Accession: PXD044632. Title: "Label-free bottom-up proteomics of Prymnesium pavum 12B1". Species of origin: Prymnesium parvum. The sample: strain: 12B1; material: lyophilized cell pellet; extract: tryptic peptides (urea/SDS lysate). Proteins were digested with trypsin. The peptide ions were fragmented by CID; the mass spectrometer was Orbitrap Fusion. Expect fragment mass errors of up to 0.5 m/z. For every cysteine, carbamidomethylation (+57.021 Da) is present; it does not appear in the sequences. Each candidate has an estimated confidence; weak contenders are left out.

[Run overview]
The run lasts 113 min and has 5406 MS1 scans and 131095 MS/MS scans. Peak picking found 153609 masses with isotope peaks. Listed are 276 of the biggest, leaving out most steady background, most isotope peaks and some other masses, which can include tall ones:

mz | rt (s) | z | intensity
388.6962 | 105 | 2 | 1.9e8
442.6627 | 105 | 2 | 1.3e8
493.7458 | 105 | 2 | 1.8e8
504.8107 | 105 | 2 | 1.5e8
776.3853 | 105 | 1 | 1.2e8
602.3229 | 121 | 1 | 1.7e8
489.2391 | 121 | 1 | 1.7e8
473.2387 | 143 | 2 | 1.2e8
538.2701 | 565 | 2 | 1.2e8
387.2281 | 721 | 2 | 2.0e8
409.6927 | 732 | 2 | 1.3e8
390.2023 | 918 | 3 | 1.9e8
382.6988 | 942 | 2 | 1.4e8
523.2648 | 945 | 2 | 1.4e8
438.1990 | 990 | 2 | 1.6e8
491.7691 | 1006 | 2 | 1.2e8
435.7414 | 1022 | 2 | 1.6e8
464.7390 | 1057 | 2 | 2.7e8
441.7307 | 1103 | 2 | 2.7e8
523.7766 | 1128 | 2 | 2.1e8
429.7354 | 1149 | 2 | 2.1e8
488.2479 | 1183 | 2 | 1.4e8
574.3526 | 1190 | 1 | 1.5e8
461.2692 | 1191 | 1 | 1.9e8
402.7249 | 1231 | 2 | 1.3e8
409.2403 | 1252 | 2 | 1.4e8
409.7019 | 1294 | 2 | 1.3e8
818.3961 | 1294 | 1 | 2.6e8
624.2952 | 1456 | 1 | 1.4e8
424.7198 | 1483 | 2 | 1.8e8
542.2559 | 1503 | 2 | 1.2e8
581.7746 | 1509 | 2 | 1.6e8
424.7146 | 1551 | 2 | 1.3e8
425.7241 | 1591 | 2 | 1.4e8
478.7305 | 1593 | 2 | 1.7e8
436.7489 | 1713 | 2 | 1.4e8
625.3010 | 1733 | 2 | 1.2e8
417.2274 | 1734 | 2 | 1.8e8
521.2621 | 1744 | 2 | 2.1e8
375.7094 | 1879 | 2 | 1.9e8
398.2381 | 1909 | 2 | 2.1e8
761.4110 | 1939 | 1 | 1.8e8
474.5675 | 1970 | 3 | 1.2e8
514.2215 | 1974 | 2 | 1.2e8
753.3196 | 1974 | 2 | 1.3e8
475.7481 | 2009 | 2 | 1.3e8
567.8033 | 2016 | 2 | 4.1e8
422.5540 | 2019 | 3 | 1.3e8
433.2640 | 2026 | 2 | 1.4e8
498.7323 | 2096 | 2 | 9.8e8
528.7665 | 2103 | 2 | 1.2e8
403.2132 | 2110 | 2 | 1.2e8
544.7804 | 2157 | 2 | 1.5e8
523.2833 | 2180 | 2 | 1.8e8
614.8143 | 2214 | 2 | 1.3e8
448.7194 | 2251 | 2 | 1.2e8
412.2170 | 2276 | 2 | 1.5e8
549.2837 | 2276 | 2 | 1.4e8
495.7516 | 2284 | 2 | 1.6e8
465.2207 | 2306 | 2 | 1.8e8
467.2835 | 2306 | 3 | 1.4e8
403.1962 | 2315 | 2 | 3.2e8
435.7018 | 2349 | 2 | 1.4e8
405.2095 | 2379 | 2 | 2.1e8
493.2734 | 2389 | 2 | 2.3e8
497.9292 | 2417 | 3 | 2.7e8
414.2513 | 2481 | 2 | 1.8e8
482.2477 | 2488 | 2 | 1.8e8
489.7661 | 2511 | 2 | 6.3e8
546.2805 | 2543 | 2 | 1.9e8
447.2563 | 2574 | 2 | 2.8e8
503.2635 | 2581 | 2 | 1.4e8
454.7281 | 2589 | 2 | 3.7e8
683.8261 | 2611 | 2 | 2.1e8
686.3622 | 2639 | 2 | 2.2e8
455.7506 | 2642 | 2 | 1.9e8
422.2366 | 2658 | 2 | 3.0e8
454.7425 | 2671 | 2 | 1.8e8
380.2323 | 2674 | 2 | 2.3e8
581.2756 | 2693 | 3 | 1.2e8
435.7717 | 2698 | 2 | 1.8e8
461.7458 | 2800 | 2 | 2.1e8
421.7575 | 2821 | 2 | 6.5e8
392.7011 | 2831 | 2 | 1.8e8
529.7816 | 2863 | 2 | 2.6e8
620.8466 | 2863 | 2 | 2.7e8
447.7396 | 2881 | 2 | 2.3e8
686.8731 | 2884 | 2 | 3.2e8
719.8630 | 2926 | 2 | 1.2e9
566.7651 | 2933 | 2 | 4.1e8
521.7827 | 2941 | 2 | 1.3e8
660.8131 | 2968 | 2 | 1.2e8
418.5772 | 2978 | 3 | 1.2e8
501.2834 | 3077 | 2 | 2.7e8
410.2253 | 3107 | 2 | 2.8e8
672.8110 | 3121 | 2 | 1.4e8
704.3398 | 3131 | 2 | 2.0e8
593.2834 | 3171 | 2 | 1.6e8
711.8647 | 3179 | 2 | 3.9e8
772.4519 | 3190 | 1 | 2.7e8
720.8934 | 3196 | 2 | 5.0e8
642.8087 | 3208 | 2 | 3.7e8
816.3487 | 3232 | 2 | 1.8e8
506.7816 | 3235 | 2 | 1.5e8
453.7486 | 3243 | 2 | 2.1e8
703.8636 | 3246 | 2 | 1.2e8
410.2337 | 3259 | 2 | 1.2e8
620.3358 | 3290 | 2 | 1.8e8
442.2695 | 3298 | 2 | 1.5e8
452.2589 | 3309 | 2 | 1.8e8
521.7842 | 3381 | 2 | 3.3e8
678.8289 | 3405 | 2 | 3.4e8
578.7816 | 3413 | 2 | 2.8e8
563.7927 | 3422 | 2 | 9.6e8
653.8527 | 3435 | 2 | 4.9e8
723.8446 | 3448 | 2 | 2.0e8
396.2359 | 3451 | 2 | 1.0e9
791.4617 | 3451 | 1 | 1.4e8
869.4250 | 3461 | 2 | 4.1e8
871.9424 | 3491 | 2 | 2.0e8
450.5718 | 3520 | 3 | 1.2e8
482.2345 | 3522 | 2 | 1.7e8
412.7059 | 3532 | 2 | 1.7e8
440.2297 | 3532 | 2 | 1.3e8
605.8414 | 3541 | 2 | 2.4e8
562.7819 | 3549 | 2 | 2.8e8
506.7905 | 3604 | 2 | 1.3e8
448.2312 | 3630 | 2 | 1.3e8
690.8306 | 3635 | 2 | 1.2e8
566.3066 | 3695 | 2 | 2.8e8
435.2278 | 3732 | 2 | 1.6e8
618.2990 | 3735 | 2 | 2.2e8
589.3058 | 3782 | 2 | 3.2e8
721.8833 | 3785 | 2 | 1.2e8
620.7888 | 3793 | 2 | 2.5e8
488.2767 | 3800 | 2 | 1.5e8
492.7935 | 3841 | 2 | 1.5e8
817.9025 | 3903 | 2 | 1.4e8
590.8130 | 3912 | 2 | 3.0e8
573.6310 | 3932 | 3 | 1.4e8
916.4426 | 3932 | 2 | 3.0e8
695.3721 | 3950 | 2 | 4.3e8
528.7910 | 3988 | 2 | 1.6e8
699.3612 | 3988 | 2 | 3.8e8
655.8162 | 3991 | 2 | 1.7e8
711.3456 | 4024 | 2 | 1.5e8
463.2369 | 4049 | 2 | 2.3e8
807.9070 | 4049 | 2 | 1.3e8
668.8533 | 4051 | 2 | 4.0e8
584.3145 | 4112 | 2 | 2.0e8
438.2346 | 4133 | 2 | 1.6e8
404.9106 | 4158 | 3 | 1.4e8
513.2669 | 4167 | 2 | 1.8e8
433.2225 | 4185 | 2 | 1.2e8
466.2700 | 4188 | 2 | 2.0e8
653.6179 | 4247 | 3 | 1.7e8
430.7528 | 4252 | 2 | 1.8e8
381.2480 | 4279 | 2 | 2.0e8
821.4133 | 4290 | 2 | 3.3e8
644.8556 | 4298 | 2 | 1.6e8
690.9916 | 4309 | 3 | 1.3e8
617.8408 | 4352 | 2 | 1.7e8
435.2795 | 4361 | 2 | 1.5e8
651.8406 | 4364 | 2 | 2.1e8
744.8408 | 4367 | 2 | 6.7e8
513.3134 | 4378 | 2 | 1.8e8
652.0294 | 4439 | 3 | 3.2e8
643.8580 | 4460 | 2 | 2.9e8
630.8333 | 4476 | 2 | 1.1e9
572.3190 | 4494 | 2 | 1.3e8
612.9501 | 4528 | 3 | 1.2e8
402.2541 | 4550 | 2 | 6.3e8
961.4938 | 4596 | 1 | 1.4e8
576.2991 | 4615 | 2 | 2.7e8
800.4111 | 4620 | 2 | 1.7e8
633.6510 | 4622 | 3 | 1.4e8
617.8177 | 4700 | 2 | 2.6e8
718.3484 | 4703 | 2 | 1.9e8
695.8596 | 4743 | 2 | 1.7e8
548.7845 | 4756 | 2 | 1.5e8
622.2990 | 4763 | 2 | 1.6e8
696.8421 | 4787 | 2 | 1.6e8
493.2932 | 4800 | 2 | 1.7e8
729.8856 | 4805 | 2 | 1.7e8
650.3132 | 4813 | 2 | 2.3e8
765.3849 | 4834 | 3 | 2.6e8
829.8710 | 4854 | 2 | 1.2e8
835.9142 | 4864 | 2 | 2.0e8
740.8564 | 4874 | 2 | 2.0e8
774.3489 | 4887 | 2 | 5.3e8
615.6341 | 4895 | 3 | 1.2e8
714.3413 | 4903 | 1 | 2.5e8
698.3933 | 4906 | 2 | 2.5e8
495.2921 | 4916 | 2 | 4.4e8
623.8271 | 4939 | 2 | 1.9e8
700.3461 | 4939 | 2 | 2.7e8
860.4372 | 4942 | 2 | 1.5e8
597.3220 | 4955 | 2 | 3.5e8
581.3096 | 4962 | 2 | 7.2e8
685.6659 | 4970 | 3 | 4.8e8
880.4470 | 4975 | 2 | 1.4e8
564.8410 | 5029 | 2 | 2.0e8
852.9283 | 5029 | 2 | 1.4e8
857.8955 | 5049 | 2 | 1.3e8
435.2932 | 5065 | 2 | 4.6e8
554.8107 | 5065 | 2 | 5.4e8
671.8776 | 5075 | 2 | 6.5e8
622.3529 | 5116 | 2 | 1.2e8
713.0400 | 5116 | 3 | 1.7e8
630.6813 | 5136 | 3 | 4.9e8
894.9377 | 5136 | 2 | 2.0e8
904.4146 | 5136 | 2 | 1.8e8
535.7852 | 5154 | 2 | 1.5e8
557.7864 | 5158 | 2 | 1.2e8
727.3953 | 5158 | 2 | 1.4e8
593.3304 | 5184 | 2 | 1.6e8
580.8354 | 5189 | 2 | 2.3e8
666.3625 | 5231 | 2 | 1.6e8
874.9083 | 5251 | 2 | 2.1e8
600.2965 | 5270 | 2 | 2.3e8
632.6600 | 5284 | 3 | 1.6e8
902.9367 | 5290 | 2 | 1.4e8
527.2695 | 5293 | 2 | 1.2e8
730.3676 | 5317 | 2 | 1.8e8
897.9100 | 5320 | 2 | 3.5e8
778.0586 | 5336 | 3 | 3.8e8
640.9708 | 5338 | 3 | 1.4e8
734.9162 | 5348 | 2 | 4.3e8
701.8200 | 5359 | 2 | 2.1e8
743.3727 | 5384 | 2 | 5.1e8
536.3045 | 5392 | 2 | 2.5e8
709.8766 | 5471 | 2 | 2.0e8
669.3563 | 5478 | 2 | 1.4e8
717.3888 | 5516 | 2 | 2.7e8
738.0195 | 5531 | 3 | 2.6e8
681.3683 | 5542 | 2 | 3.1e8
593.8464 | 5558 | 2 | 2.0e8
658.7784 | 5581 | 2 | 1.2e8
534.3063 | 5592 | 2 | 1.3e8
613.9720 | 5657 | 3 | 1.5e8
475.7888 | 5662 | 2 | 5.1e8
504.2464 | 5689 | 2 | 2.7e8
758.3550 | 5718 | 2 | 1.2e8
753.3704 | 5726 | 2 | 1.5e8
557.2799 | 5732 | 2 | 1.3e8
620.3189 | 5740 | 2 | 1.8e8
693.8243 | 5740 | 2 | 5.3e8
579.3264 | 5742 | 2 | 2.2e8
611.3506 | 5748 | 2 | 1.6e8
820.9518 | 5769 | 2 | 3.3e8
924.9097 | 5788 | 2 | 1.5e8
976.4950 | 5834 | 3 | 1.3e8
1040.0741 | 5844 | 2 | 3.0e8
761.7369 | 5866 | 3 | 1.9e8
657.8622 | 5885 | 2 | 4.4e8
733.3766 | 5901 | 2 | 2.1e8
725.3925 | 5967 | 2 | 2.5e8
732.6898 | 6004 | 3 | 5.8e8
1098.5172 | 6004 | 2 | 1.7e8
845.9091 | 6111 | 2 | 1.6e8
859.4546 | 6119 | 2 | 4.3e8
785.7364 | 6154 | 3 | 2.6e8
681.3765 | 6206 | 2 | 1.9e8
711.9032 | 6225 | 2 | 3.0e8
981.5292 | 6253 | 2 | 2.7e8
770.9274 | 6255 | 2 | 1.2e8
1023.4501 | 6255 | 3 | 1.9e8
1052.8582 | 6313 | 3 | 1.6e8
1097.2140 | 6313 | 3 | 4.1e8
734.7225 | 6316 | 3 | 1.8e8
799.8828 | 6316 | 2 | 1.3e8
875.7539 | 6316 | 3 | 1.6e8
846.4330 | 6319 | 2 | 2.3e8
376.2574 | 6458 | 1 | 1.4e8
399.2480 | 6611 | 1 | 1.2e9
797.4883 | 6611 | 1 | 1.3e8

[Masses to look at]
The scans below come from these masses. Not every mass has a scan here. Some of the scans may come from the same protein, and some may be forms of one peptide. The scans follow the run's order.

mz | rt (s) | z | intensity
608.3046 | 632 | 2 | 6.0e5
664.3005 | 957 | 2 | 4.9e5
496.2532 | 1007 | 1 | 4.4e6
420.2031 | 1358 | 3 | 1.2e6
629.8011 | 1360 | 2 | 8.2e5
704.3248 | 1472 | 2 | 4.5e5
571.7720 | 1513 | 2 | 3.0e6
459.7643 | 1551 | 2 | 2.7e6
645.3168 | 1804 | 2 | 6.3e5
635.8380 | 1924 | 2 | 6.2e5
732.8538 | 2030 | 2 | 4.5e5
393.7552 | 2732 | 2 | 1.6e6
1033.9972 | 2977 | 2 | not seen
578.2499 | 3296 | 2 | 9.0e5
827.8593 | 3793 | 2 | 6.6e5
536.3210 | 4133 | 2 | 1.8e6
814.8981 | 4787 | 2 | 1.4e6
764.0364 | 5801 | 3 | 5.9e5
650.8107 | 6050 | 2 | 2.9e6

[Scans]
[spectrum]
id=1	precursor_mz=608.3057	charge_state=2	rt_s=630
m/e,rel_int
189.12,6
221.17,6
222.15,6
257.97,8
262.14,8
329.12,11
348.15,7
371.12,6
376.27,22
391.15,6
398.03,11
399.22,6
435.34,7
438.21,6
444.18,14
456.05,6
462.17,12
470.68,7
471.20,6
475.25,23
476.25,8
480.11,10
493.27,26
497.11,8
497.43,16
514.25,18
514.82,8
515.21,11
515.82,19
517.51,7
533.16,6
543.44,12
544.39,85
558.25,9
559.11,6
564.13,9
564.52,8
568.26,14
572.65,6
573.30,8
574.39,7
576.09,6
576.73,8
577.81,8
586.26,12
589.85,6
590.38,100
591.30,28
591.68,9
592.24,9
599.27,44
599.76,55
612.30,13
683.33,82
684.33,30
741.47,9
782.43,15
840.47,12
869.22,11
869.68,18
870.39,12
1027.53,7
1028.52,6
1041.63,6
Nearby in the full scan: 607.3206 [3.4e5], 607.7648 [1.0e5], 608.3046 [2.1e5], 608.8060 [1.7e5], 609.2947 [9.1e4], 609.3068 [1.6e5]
Rank 1: TSSASVAHVNSR
Estimated probability: 99%
From: Uncharacterized protein (AB1Y20_004159, A0AB34J8C4)
Assignments: b2 at 189.12 | y2 at 262.14 | b4-H2O at 329.12 | y3 at 376.27 | y8 2+ at 435.34 | y9 2+ at 470.68 | y4 at 475.25 | y4 isotope at 476.25 | y10 2+ at 514.25 | b6 at 533.16 | b7-H2O at 586.26 | p-H2O 2+ at 599.76 | y5 at 612.30 | y6 at 683.33 | y6 isotope at 684.33 | b8 at 741.47 | y7 at 782.43 | b9 at 840.47 | y10 at 1027.53 | b11 at 1041.63

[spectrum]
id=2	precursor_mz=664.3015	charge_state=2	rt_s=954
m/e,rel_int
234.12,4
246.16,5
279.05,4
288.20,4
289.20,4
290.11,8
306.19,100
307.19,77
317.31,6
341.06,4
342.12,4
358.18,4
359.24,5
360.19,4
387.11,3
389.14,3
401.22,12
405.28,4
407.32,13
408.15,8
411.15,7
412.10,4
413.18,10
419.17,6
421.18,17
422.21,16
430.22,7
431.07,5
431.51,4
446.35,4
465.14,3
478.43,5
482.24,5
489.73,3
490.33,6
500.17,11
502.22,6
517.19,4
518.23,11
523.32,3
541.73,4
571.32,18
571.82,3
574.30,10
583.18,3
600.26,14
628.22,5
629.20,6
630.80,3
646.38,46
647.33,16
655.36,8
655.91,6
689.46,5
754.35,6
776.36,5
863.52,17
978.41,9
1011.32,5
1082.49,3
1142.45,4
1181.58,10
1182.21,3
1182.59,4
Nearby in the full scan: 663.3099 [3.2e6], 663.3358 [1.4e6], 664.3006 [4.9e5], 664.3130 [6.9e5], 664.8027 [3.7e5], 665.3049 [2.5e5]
Rank 1: GEYDSSDKEAVK
Estimated probability: 99%
From: Calmodulin (AB1Y20_021882, A0AB34JEC8)
Assignments: y2 at 246.16 | y3 at 317.31 | y4 at 446.35 | b4 at 465.14 | y10 2+ at 571.32 | y5 at 574.30 | p-H2O 2+ at 655.36 | y6 at 689.46 | b7 at 754.35 | y8 at 863.52 | y9 at 978.41 | b10 at 1082.49 | b11 at 1181.58

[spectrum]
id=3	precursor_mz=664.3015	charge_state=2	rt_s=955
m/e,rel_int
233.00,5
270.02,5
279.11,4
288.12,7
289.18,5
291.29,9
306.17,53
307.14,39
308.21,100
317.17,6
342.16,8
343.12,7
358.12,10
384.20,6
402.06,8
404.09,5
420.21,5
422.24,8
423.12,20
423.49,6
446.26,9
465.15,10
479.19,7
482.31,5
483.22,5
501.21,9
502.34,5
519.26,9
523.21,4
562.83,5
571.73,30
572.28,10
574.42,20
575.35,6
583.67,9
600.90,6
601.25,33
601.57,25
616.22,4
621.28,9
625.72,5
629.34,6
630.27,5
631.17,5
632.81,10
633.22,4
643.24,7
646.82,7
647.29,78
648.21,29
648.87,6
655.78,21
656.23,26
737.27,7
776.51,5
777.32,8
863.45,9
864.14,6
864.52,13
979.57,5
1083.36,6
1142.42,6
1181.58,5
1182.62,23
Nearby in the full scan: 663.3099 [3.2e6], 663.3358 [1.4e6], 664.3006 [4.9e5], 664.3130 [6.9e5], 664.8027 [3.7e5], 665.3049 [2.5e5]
Same precursor as scan 2 and at about the same time. Recurring here: that scan's b4, b11, y3, y4, y5, y8 and y10 2+.
Rank 1: GEYDSSDKEAVK
Estimated probability: 99%
From: Calmodulin (AB1Y20_021882, A0AB34JEC8)
Assignments: y3 at 317.17 | y4 at 446.26 | b4 at 465.15 | y10 2+ at 571.73 | y5 at 574.42 | y5 isotope at 575.35 | b6-H2O at 621.28 | p-NH3 2+ at 656.23 | y7 at 776.51 | y8 at 863.45 | b8-H2O at 864.52 | b11 at 1181.58

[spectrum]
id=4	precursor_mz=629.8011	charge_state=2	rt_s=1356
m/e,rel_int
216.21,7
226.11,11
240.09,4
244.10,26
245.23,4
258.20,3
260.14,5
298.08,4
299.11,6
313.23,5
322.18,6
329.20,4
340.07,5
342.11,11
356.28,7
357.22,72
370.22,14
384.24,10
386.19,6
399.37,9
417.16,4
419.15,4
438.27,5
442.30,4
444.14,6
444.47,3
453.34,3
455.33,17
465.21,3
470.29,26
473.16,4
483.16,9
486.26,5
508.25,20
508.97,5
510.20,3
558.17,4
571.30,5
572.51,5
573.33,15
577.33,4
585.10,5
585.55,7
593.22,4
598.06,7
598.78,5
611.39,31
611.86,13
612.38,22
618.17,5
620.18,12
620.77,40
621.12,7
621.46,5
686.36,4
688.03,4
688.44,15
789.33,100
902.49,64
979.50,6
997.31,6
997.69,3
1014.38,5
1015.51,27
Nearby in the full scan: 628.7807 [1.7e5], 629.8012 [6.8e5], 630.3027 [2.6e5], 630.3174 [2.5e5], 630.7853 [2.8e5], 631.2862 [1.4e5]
Rank 1: NELITDSSHSR
Estimated probability: 99%
From: Calmodulin (AB1Y20_021882, A0AB34JEC8)
Assignments: a2 at 216.21 | b2-H2O at 226.11 | b2 at 244.10 | a3 at 329.20 | b3 at 357.22 | y3 at 399.37 | a4 at 442.30 | b4-NH3 at 453.34 | b4 at 470.29 | y4 at 486.26 | y9 2+ at 508.25 | b5 at 571.30 | y5 at 573.33 | p-H2O 2+ at 620.77 | b6 at 686.36 | y6 at 688.44 | y7 at 789.33 | y8 at 902.49 | b9-H2O at 979.50 | y9 at 1015.51

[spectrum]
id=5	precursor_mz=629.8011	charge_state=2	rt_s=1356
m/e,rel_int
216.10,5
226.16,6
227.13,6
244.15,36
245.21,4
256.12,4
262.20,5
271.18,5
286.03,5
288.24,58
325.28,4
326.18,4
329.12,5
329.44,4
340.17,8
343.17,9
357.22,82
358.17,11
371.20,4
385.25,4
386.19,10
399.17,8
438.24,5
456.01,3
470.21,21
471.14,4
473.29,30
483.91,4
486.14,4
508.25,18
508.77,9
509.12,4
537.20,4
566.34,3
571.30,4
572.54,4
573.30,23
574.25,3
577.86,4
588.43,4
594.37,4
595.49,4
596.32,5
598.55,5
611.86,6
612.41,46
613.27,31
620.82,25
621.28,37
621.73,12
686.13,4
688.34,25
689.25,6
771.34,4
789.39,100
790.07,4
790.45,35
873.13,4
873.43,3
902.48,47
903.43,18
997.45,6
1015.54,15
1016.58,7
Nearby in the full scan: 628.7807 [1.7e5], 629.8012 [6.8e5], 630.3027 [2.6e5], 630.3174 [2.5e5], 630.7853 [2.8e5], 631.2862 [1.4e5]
Same precursor as scan 4 and at about the same time. The peaks in common include that scan's y3, y4, y5, y6, y7, y8, y9 and y9 2+.
Rank 1: NELITDSSHSR
Estimated probability: 99%
From: Calmodulin (AB1Y20_021882, A0AB34JEC8)
Assignments: a2 at 216.10 | b2-H2O at 226.16 | b2-NH3 at 227.13 | b2 at 244.15 | y2 at 262.20 | a3 at 329.12 | b3-NH3 at 340.17 | b3 at 357.22 | b3 isotope at 358.17 | y7-H2O 2+ at 386.19 | y3 at 399.17 | b4 at 470.21 | b4 isotope at 471.14 | y4 at 486.14 | y9 2+ at 508.25 | b5 at 571.30 | y5 at 573.30 | y5 isotope at 574.25 | p-H2O 2+ at 620.82 | y6 at 688.34 | y6 isotope at 689.25 | y7-H2O at 771.34 | y7 at 789.39 | y8 at 902.48 | y8 isotope at 903.43 | b9 at 997.45 | y9 at 1015.54 | y9 isotope at 1016.58

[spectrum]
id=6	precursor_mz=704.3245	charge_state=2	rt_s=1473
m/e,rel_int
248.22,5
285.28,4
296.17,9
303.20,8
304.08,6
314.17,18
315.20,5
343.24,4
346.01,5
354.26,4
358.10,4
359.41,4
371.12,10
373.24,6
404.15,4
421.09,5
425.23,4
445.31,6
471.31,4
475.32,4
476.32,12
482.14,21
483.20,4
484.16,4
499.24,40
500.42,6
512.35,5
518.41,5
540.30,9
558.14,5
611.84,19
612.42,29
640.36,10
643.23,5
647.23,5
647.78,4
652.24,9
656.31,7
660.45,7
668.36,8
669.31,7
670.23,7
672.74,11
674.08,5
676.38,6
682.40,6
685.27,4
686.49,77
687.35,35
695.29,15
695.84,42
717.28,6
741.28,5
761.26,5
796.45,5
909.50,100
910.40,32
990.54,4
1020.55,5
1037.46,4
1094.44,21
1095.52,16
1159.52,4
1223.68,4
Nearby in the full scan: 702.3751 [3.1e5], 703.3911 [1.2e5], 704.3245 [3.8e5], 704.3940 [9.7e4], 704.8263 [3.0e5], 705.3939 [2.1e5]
Rank 1: NAQGQPAEGSSFSK
Estimated probability: 99%
From: Pre-mRNA-splicing factor 38 (AB1Y20_020574, A0AB34JYH0)
Assignments: b3-H2O at 296.17 | b3 at 314.17 | a4 at 343.24 | b4-NH3 at 354.26 | b4 at 371.12 | a5 at 471.31 | b5-NH3 at 482.14 | b5-NH3 isotope at 483.20 | b5 at 499.24 | b5 isotope at 500.42 | y12 2+ at 611.84 | y6 at 612.42 | p-H2O 2+ at 695.29 | y7 at 741.28 | b8 at 796.45 | y9 at 909.50 | y9 isotope at 910.40 | y10-NH3 at 1020.55 | y10 at 1037.46 | y11 at 1094.44 | y11 isotope at 1095.52

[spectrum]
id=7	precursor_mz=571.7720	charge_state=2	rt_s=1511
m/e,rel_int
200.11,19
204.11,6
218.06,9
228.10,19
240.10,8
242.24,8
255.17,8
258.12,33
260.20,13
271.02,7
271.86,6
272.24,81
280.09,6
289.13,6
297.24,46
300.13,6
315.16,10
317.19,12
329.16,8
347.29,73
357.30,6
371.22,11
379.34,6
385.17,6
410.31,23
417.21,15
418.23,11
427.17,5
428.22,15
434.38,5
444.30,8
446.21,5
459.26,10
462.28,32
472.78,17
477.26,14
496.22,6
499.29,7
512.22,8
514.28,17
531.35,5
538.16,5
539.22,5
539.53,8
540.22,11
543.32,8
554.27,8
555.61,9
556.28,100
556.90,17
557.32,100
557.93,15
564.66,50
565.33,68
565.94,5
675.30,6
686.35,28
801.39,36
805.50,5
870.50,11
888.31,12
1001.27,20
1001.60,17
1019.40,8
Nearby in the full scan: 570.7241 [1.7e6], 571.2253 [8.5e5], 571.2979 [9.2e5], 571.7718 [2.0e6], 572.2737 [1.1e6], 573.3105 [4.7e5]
Rank 1: no reliable match

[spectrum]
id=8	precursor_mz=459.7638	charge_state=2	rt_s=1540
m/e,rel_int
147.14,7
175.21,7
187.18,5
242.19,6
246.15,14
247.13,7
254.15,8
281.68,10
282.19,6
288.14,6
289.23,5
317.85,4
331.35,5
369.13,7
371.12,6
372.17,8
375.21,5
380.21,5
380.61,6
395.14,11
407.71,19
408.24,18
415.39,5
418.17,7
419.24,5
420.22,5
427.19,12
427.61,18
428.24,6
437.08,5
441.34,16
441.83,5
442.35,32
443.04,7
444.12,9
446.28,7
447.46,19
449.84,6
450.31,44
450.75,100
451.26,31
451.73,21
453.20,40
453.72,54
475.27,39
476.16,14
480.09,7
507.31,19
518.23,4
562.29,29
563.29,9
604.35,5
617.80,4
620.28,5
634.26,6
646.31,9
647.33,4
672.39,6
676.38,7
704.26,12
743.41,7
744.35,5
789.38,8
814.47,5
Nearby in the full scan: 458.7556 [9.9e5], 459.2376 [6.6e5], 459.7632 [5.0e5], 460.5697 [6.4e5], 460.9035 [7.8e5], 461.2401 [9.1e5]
Rank 1: RGAAPPPPR
Estimated probability: 45%
Next best: AGIMVSIAR isolated at M+1 - 5%
From: XPA C-terminal domain-containing protein (AB1Y20_011063, A0AB34INW1), if the peptide is right
Assignments (best match): y1 at 175.21 | y2-H2O at 254.15 | y3 at 369.13 | p-H2O 2+ at 450.75 | b5 at 453.20 | y6 at 634.26

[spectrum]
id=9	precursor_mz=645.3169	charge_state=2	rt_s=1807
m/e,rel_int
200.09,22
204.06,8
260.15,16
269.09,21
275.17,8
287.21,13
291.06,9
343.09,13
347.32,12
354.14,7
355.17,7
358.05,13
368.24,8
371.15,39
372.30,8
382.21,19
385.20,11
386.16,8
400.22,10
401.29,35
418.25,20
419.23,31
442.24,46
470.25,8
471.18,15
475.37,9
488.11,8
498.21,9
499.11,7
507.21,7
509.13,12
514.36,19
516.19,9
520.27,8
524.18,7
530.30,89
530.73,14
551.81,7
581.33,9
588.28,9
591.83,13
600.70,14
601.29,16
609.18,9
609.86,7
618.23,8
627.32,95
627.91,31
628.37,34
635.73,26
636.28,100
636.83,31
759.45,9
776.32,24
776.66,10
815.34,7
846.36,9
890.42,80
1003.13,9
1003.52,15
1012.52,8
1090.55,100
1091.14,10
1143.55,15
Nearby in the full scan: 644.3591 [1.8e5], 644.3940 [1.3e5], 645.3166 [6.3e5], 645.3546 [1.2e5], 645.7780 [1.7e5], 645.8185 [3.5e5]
Rank 1: AQSINGDEQSIK
Estimated probability: 99%
From: inositol-polyphosphate 5-phosphatase (AB1Y20_012708, A0AB34IL28)
Assignments: b2 at 200.09 | y2 at 260.15 | b3-H2O at 269.09 | b3 at 287.21 | y3 at 347.32 | b4-H2O at 382.21 | b4 at 400.22 | y4 at 475.37 | b5 at 514.36 | y11 2+ at 609.86 | p-H2O 2+ at 636.28 | y7 at 776.32 | b8 at 815.34 | y8 at 890.42 | y9 at 1003.52 | b10-H2O at 1012.52 | y10 at 1090.55 | b11 at 1143.55

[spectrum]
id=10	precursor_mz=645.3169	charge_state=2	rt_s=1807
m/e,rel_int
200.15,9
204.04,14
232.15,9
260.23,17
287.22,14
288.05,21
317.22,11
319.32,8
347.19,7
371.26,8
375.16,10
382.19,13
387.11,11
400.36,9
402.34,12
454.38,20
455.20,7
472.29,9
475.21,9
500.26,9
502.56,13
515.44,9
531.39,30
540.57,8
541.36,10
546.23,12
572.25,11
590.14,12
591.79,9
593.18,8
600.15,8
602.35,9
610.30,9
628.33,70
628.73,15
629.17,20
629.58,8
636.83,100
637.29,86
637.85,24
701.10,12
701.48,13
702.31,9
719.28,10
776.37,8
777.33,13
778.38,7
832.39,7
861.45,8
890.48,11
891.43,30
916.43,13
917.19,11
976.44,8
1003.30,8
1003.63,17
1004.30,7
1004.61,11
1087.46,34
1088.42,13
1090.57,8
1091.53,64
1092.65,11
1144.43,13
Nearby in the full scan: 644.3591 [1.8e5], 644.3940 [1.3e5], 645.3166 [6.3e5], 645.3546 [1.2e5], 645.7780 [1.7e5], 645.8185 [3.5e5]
The same precursor as scan 9 and at about the same time. Recurring here: scan 9's b4, y2, y3, y4, y7, y8, y9 and y10.
Rank 1: AQSINGDEQSIK
Estimated probability: 99%
From: inositol-polyphosphate 5-phosphatase (AB1Y20_012708, A0AB34IL28)
Assignments: b2 at 200.15 | y2 at 260.23 | b3 at 287.22 | y3 at 347.19 | b4-H2O at 382.19 | b4 at 400.36 | y4 at 475.21 | y9 2+ at 502.56 | p-NH3 2+ at 637.29 | y6 at 719.28 | y7 at 776.37 | y8 at 890.48 | y9 at 1003.63 | y10 at 1090.57

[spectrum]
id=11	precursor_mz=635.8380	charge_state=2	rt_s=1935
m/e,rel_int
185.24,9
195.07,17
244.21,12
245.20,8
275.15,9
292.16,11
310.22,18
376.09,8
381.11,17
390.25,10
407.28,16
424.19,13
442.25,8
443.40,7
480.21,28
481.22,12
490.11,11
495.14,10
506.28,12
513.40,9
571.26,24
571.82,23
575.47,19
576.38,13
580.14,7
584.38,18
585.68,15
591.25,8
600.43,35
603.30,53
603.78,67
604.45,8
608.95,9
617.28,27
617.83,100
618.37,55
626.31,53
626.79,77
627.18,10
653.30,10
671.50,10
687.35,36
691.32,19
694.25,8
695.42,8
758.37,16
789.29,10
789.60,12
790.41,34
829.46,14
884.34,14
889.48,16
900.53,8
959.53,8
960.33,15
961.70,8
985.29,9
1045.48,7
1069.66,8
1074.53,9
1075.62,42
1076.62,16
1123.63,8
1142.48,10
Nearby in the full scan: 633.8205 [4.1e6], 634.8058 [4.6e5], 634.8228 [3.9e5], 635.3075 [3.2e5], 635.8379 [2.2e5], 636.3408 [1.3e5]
Rank 1: LVASAAASPAEQR
Estimated probability: 90%
From: AAA+ ATPase domain-containing protein (AB1Y20_012805, A0AB34IJM9)
Assignments: a2 at 185.24 | b2-H2O at 195.07 | b5-H2O at 424.19 | b5 at 442.25 | b6 at 513.40 | b7 at 584.38 | y5 at 600.43 | p-H2O 2+ at 626.79 | b8-H2O at 653.30 | b8 at 671.50 | y6 at 687.35 | y7 at 758.37 | y8 at 829.46 | y9 at 900.53

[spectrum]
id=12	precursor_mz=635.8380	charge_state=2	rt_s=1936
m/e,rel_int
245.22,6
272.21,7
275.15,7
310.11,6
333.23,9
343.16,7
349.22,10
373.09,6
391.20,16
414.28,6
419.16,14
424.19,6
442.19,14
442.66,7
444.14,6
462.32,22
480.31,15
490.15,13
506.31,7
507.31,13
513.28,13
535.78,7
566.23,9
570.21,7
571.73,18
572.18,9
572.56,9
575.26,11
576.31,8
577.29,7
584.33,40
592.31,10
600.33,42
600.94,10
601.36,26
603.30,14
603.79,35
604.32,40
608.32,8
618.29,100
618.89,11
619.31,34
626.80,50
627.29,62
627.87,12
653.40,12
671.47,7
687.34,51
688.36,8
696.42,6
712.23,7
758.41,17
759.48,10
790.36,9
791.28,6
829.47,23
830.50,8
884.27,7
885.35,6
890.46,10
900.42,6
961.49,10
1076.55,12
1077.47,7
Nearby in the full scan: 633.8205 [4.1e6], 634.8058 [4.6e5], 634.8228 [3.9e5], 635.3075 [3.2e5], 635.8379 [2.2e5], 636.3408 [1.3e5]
The same precursor as scan 11 and at about the same time. Recurring here: scan 11's b6, b7, b8, y5, y6, y7, y8 and y9.
Rank 1: LVASAAASPAEQR
Estimated probability: 90%
From: AAA+ ATPase domain-containing protein (AB1Y20_012805, A0AB34IJM9)
Assignments: a4 at 343.16 | b5-H2O at 424.19 | b5 at 442.19 | b6 at 513.28 | b7-H2O at 566.23 | b7 at 584.33 | y5 at 600.33 | p-H2O 2+ at 627.29 | b8-H2O at 653.40 | b8 at 671.47 | y6 at 687.34 | y6 isotope at 688.36 | y7 at 758.41 | y7 isotope at 759.48 | y8 at 829.47 | y8 isotope at 830.50 | y9 at 900.42

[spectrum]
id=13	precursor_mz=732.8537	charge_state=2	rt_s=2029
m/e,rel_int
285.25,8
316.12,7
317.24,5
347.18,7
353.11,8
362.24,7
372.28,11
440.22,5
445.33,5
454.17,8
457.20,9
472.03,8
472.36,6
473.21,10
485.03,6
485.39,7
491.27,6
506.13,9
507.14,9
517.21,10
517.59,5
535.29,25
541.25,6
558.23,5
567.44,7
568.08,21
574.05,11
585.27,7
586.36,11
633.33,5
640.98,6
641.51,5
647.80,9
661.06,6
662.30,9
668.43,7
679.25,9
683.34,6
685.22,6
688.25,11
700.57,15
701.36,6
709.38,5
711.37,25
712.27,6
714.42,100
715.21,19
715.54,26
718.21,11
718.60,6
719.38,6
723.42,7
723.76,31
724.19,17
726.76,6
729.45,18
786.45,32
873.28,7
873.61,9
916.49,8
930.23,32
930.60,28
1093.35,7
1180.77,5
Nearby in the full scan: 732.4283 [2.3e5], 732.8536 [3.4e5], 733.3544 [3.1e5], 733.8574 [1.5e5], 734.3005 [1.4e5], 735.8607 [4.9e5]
Rank 1: AVNSYGSGPPSTTAR
Estimated probability: 99%
From: Fibronectin type-III domain-containing protein (AB1Y20_005573, A0AB34J559)
Assignments: b3 at 285.25 | y3 at 347.18 | b4 at 372.28 | b5-H2O at 517.21 | b5 or y5 at 535.29 | y13 2+ at 647.80 | b7-NH3 at 662.30 | b7 at 679.25 | y7-H2O at 711.37 | y7-H2O isotope at 712.27 | b8-H2O at 718.21 | p-H2O 2+ at 723.76 | y7 at 729.45 | y8 at 786.45 | y9 at 873.61 | y10 or b10 at 930.23 | y12 at 1180.77

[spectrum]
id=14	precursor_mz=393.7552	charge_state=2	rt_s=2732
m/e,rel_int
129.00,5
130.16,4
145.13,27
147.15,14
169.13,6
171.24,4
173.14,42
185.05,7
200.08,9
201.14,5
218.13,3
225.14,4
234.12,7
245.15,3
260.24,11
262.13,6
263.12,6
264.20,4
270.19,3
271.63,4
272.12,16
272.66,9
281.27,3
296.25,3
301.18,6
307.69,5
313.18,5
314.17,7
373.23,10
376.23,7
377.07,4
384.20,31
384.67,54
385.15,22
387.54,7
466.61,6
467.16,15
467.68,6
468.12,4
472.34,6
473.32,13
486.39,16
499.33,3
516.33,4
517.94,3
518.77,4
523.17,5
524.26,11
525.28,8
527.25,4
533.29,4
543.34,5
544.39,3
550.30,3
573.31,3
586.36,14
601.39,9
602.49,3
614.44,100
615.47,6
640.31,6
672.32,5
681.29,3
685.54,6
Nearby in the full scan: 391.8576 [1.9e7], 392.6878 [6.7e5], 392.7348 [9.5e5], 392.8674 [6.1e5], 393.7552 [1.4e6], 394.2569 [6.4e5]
Rank 1: TAQLLLK
Estimated probability: 90%
From: Calmodulin (AB1Y20_021882, A0AB34JEC8)
Assignments: a2 at 145.13 | y1 at 147.15 | b2 at 173.14 | y2 at 260.24 | b3 at 301.18 | y3 at 373.23 | p-H2O 2+ at 384.67 | y4 at 486.39 | b5 at 527.25 | y5 at 614.44 | y5 isotope at 615.47 | y6 at 685.54

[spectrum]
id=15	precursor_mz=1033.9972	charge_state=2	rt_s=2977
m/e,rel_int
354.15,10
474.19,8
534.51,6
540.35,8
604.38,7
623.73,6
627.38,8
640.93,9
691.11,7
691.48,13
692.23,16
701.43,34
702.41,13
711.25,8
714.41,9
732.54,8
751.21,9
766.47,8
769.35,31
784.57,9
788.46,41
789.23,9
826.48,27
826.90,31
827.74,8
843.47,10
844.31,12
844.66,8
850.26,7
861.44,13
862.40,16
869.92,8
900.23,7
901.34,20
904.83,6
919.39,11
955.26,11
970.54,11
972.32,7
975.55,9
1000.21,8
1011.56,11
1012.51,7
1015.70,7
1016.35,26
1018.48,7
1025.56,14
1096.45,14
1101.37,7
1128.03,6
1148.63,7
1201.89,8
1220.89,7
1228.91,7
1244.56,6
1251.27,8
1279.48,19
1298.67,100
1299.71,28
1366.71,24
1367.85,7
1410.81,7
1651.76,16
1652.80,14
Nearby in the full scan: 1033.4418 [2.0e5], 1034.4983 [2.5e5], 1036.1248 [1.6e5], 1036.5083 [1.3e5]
Rank 1: GEAASPQQPGTAALSPEEQAK
Estimated probability: 99%
From: Uncharacterized protein (AB1Y20_009596, A0AB34K4Q4)
Assignments: y5 at 604.38 | y6 at 701.43 | y6 isotope at 702.41 | b8-H2O at 751.21 | b8 at 769.35 | y7 at 788.46 | y16 2+ at 826.90 | y17 2+ at 869.92 | y8 at 901.34 | y9 at 972.32 | b13-H2O at 1148.63 | b14 at 1279.48 | y13 at 1298.67 | y13 isotope at 1299.71 | b15 at 1366.71 | b15 isotope at 1367.85 | y16 at 1651.76 | y16 isotope at 1652.80

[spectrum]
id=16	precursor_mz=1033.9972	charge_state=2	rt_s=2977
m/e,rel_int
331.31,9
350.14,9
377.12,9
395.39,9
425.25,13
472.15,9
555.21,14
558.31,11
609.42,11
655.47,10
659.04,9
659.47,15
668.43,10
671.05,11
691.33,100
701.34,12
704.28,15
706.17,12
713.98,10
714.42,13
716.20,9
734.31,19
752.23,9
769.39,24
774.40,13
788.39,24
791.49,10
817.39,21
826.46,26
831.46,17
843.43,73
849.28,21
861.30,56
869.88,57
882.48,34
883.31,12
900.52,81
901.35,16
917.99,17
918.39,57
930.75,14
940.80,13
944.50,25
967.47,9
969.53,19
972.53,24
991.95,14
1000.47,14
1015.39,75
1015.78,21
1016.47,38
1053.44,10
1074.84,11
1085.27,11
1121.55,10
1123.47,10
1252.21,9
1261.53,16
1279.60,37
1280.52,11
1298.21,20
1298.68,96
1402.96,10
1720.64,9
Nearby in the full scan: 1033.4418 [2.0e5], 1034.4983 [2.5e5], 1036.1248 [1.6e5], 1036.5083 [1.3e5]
The same precursor as scan 15 and at about the same time. The peaks in common include that scan's b8, b14, y6, y7, y9, y13, y16 2+ and y17 2+.
Rank 1: GEAASPQQPGTAALSPEEQAK
Estimated probability: 90%
From: Uncharacterized protein (AB1Y20_009596, A0AB34K4Q4)
Assignments: y6 at 701.34 | y14 2+ at 713.98 | b8-NH3 at 752.23 | b8 at 769.39 | y7 at 788.39 | y16 2+ at 826.46 | y17 2+ at 869.88 | y9 at 972.53 | b14-H2O at 1261.53 | b14 at 1279.60 | b14 isotope at 1280.52 | y13 at 1298.68

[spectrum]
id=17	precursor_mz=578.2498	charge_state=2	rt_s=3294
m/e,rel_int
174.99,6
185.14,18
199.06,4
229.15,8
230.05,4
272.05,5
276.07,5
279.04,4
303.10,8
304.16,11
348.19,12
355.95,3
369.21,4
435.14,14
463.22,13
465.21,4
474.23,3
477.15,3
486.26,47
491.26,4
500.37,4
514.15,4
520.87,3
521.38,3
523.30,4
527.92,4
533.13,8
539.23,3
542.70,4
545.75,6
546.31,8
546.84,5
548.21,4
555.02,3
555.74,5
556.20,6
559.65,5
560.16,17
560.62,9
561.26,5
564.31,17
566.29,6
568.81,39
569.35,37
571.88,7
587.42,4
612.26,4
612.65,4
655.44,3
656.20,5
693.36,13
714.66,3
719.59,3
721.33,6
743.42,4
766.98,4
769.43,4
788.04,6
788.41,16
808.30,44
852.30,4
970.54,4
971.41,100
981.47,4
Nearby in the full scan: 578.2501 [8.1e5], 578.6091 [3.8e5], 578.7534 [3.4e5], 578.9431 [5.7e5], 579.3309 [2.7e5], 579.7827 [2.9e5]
Rank 1: ALYDEEMER
Estimated probability: 99%
From: J domain-containing protein (AB1Y20_000525, A0AB34K889)
Assignments: b2 at 185.14 | y2 at 304.16 | b3 at 348.19 | y3 at 435.14 | b4 at 463.22 | y7 2+ at 486.26 | y8 2+ at 542.70 | y4-H2O at 546.31 | y4 at 564.31 | p-H2O 2+ at 568.81 | y5 at 693.36 | b6 at 721.33 | y6 at 808.30 | b7 at 852.30 | y7 at 971.41 | b8 at 981.47

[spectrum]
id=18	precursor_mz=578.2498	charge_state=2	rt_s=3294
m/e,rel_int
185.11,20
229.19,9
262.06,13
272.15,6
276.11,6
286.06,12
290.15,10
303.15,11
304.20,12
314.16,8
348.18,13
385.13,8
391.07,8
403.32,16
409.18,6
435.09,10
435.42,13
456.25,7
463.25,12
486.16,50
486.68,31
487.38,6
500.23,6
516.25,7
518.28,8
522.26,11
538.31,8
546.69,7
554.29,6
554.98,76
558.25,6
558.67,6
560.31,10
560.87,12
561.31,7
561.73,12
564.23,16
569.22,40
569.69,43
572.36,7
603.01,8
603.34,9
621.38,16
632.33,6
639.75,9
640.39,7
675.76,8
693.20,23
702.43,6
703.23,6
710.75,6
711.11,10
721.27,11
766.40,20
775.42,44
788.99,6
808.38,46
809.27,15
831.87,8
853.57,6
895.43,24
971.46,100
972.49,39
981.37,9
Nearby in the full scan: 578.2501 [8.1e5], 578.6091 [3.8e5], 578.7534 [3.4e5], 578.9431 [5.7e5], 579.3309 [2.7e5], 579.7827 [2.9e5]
The same precursor as scan 17 and at about the same time. Shared peaks include that scan's b8, y2, y3, y4, y5, y6, y7 and y7 2+.
Rank 1: ALYDEEMER
Estimated probability: 99%
From: J domain-containing protein (AB1Y20_000525, A0AB34K889)
Assignments: b2 at 185.11 | y2 at 304.20 | b3 at 348.18 | y3 at 435.09 | b4 at 463.25 | y7 2+ at 486.16 | y4 at 564.23 | p-H2O 2+ at 569.69 | y5 at 693.20 | b6 at 721.27 | y6 at 808.38 | y6 isotope at 809.27 | y7 at 971.46 | y7 isotope at 972.49 | b8 at 981.37

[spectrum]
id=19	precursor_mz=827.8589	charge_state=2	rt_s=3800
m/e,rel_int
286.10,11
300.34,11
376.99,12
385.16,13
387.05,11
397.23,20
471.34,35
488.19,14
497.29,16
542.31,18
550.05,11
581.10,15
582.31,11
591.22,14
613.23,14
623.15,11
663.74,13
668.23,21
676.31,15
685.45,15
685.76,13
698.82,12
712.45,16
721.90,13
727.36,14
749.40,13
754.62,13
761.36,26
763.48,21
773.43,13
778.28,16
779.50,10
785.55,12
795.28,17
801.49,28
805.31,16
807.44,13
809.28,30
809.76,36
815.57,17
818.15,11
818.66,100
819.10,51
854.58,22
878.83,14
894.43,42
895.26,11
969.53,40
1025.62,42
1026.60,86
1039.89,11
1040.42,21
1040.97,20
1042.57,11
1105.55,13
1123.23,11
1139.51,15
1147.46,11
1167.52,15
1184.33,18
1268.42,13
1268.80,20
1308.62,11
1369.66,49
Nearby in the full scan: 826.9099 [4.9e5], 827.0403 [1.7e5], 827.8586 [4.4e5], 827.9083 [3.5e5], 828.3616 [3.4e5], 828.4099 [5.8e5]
Rank 1: VWTCDVDSGQCSLK
Estimated probability: 99%
From: Fibronectin type-III domain-containing protein (AB1Y20_005573, A0AB34J559)
Assignments: b2 at 286.10 | b3 at 387.05 | y9 2+ at 497.29 | y12 2+ at 685.45 | b6 at 761.36 | p-H2O 2+ at 818.66 | y8 at 894.43 | y8 isotope at 895.26 | y11 at 1268.80 | b11 at 1308.62 | y12 at 1369.66

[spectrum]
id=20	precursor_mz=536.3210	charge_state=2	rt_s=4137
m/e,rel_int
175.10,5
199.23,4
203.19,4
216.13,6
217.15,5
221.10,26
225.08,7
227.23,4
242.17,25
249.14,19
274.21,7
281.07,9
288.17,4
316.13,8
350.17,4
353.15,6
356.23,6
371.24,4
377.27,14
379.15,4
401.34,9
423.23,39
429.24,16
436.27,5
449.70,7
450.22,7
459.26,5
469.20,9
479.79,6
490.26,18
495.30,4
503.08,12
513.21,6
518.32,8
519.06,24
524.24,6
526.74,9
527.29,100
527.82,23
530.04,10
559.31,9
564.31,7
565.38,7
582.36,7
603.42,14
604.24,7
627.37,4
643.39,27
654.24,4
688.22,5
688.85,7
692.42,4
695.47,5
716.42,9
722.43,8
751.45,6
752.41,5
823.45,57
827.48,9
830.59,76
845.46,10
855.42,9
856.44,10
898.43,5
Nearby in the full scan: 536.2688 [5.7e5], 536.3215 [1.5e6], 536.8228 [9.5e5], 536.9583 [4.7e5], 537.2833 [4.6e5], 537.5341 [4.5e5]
Rank 1: LQNLLLTEK
Estimated probability: 99%
From: Calmodulin (AB1Y20_021882, A0AB34JEC8)
Assignments: b2-NH3 at 225.08 | b2 at 242.17 | b3 at 356.23 | y3 at 377.27 | b4 at 469.20 | y8 2+ at 479.79 | y4 at 490.26 | p-H2O 2+ at 527.29 | b5-H2O at 564.31 | b5 at 582.36 | y5 at 603.42 | y5 isotope at 604.24 | b6 at 695.47 | y6 at 716.42 | y7 at 830.59

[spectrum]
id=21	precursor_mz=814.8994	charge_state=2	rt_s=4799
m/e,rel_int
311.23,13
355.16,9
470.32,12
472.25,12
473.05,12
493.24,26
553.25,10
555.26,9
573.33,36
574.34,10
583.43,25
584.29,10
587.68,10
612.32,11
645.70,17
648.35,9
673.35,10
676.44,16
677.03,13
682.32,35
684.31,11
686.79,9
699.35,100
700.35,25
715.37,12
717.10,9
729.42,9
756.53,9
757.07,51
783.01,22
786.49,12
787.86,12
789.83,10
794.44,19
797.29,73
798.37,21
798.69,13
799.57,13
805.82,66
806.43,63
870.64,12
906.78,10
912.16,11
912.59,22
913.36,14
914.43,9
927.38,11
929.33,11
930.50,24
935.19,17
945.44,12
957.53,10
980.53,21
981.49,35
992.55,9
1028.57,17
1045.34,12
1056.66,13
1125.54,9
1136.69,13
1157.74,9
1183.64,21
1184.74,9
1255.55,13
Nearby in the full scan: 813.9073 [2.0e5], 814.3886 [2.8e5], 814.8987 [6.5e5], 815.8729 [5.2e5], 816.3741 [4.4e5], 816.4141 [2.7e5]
Rank 1: AQTWNTEVPDLQAR
Estimated probability: 90%
From: J domain-containing protein (AB1Y20_000525, A0AB34K889)
Assignments: b4-NH3 or y4-NH3 at 470.32 | a5 at 573.33 | y6-NH3 at 682.32 | b6-H2O at 684.31 | y6 at 699.35 | y6 isotope at 700.35 | y12 2+ at 715.37 | p-H2O 2+ at 805.82 | y8 at 927.38 | b8 at 930.50 | y9 at 1028.57 | b10-NH3 or y10-NH3 at 1125.54 | b11 at 1255.55

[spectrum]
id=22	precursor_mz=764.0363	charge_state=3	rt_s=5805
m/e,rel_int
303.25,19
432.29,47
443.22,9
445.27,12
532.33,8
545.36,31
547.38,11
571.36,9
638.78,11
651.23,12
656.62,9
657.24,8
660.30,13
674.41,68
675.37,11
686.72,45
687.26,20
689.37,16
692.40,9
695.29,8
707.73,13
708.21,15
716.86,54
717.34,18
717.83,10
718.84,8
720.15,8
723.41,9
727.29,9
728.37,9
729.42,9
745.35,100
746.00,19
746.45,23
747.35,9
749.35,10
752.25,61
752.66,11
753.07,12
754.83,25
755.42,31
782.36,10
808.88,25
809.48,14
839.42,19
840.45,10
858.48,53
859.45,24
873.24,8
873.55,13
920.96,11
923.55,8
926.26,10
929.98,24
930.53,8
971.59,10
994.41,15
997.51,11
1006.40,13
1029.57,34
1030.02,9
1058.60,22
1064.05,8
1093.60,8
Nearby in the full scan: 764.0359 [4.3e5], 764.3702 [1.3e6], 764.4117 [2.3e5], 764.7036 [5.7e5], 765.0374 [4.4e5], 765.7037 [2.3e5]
Rank 1: MTPLKDCTDEQLLAELEQR
Estimated probability: 99%
From: Calmodulin (AB1Y20_021882, A0AB34JEC8)
Assignments: y2 at 303.25 | y3 at 432.29 | b4 at 443.22 | y4 at 545.36 | b5 at 571.36 | y5-NH3 at 657.24 | b11 2+ at 660.30 | y5 at 674.41 | y5 isotope at 675.37 | y17 3+ at 686.72 | b12 2+ at 716.86 | y6 at 745.35 | b14 2+ at 808.88 | y7 at 858.48 | y7 isotope at 859.45 | b15 2+ at 873.55 | b16-H2O 2+ at 920.96 | b16 2+ at 929.98 | y8 at 971.59 | y17 2+ at 1029.57 | b18 2+ at 1058.60

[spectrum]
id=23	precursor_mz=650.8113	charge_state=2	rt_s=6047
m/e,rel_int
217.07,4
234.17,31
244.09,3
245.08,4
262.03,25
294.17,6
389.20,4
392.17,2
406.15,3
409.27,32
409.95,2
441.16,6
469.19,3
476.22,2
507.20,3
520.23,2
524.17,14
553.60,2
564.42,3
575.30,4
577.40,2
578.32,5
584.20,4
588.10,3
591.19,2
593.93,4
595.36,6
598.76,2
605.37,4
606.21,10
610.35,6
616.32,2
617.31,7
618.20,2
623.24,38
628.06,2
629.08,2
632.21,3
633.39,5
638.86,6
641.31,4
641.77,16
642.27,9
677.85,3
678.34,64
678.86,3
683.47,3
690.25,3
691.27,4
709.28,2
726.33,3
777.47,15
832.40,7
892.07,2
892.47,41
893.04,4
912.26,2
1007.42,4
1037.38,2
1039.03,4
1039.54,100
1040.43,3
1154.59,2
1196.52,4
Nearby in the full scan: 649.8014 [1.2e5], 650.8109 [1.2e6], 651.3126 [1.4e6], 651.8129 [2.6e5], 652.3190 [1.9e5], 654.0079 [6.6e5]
Rank 1: NFFDVPTADFK
Estimated probability: 99%
From: Uncharacterized protein (AB1Y20_009596, A0AB34K4Q4)
Assignments: a2 at 234.17 | b2-H2O at 244.09 | b2-NH3 at 245.08 | b2 at 262.03 | y2 at 294.17 | y7 2+ at 389.20 | y3 at 409.27 | b4-NH3 at 507.20 | y9 2+ at 520.23 | b4 at 524.17 | y10 2+ at 593.93 | b5-H2O at 605.37 | b5-NH3 at 606.21 | b5 at 623.24 | p-H2O 2+ at 641.77 | y6 at 678.34 | y7 at 777.47 | y8 at 892.47 | b9 at 1007.42 | y9 at 1039.54 | y9 isotope at 1040.43 | b10 at 1154.59

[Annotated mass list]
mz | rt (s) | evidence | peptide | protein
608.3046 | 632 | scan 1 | TSSASVAHVNSR | Uncharacterized protein (A0AB34J8C4)
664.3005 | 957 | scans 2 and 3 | GEYDSSDKEAVK | Calmodulin (A0AB34JEC8)
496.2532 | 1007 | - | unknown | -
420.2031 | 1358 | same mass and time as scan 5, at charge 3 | NELITDSSHSR | Calmodulin (A0AB34JEC8)
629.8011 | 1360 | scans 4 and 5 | NELITDSSHSR | Calmodulin (A0AB34JEC8)
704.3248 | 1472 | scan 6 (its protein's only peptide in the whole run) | NAQGQPAEGSSFSK | Pre-mRNA-splicing factor 38 (A0AB34JYH0) (rests on one peptide)
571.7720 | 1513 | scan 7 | unknown | -
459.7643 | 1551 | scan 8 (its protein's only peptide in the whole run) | RGAAPPPPR (only a guess) | XPA C-terminal domain-containing protein (A0AB34INW1), if the peptide is right (rests on one peptide)
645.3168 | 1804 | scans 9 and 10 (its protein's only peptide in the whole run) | AQSINGDEQSIK | inositol-polyphosphate 5-phosphatase (A0AB34IL28) (rests on one peptide)
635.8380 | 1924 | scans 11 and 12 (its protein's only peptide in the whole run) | LVASAAASPAEQR | AAA+ ATPase domain-containing protein (A0AB34IJM9) (rests on one peptide)
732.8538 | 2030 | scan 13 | AVNSYGSGPPSTTAR | Fibronectin type-III domain-containing protein (A0AB34J559)
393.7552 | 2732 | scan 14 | TAQLLLK | Calmodulin (A0AB34JEC8)
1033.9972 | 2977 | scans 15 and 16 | GEAASPQQPGTAALSPEEQAK | Uncharacterized protein (A0AB34K4Q4)
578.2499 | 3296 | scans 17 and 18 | ALYDEEMER | J domain-containing protein (A0AB34K889)
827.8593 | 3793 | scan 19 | VWTCDVDSGQCSLK | Fibronectin type-III domain-containing protein (A0AB34J559)
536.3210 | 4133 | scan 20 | LQNLLLTEK | Calmodulin (A0AB34JEC8)
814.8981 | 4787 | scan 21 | AQTWNTEVPDLQAR | J domain-containing protein (A0AB34K889)
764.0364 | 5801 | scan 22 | MTPLKDCTDEQLLAELEQR | Calmodulin (A0AB34JEC8)
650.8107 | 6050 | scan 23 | NFFDVPTADFK | Uncharacterized protein (A0AB34K4Q4)

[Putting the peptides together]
- Scans 2, 3, 4, 5, 14, 20 and 22: 5 peptides of Calmodulin (AB1Y20_021882, A0AB34JEC8). These scans cover residues 22-32, 80-98, 239-247, 267-278 and 401-407 of its 652 residues.
- Scans 13 and 19: 2 peptides of Fibronectin type-III domain-containing protein (AB1Y20_005573, A0AB34J559). These scans cover residues 717-731 and 975-988 of its 1520 residues.
- Scans 15, 16 and 23: 2 peptides of Uncharacterized protein (AB1Y20_009596, A0AB34K4Q4). These scans cover residues 207-217 and 815-835 of its 1074 residues.
- Scans 17, 18 and 21: 2 peptides of J domain-containing protein (AB1Y20_000525, A0AB34K889). These scans cover residues 129-137 and 153-166 of its 202 residues.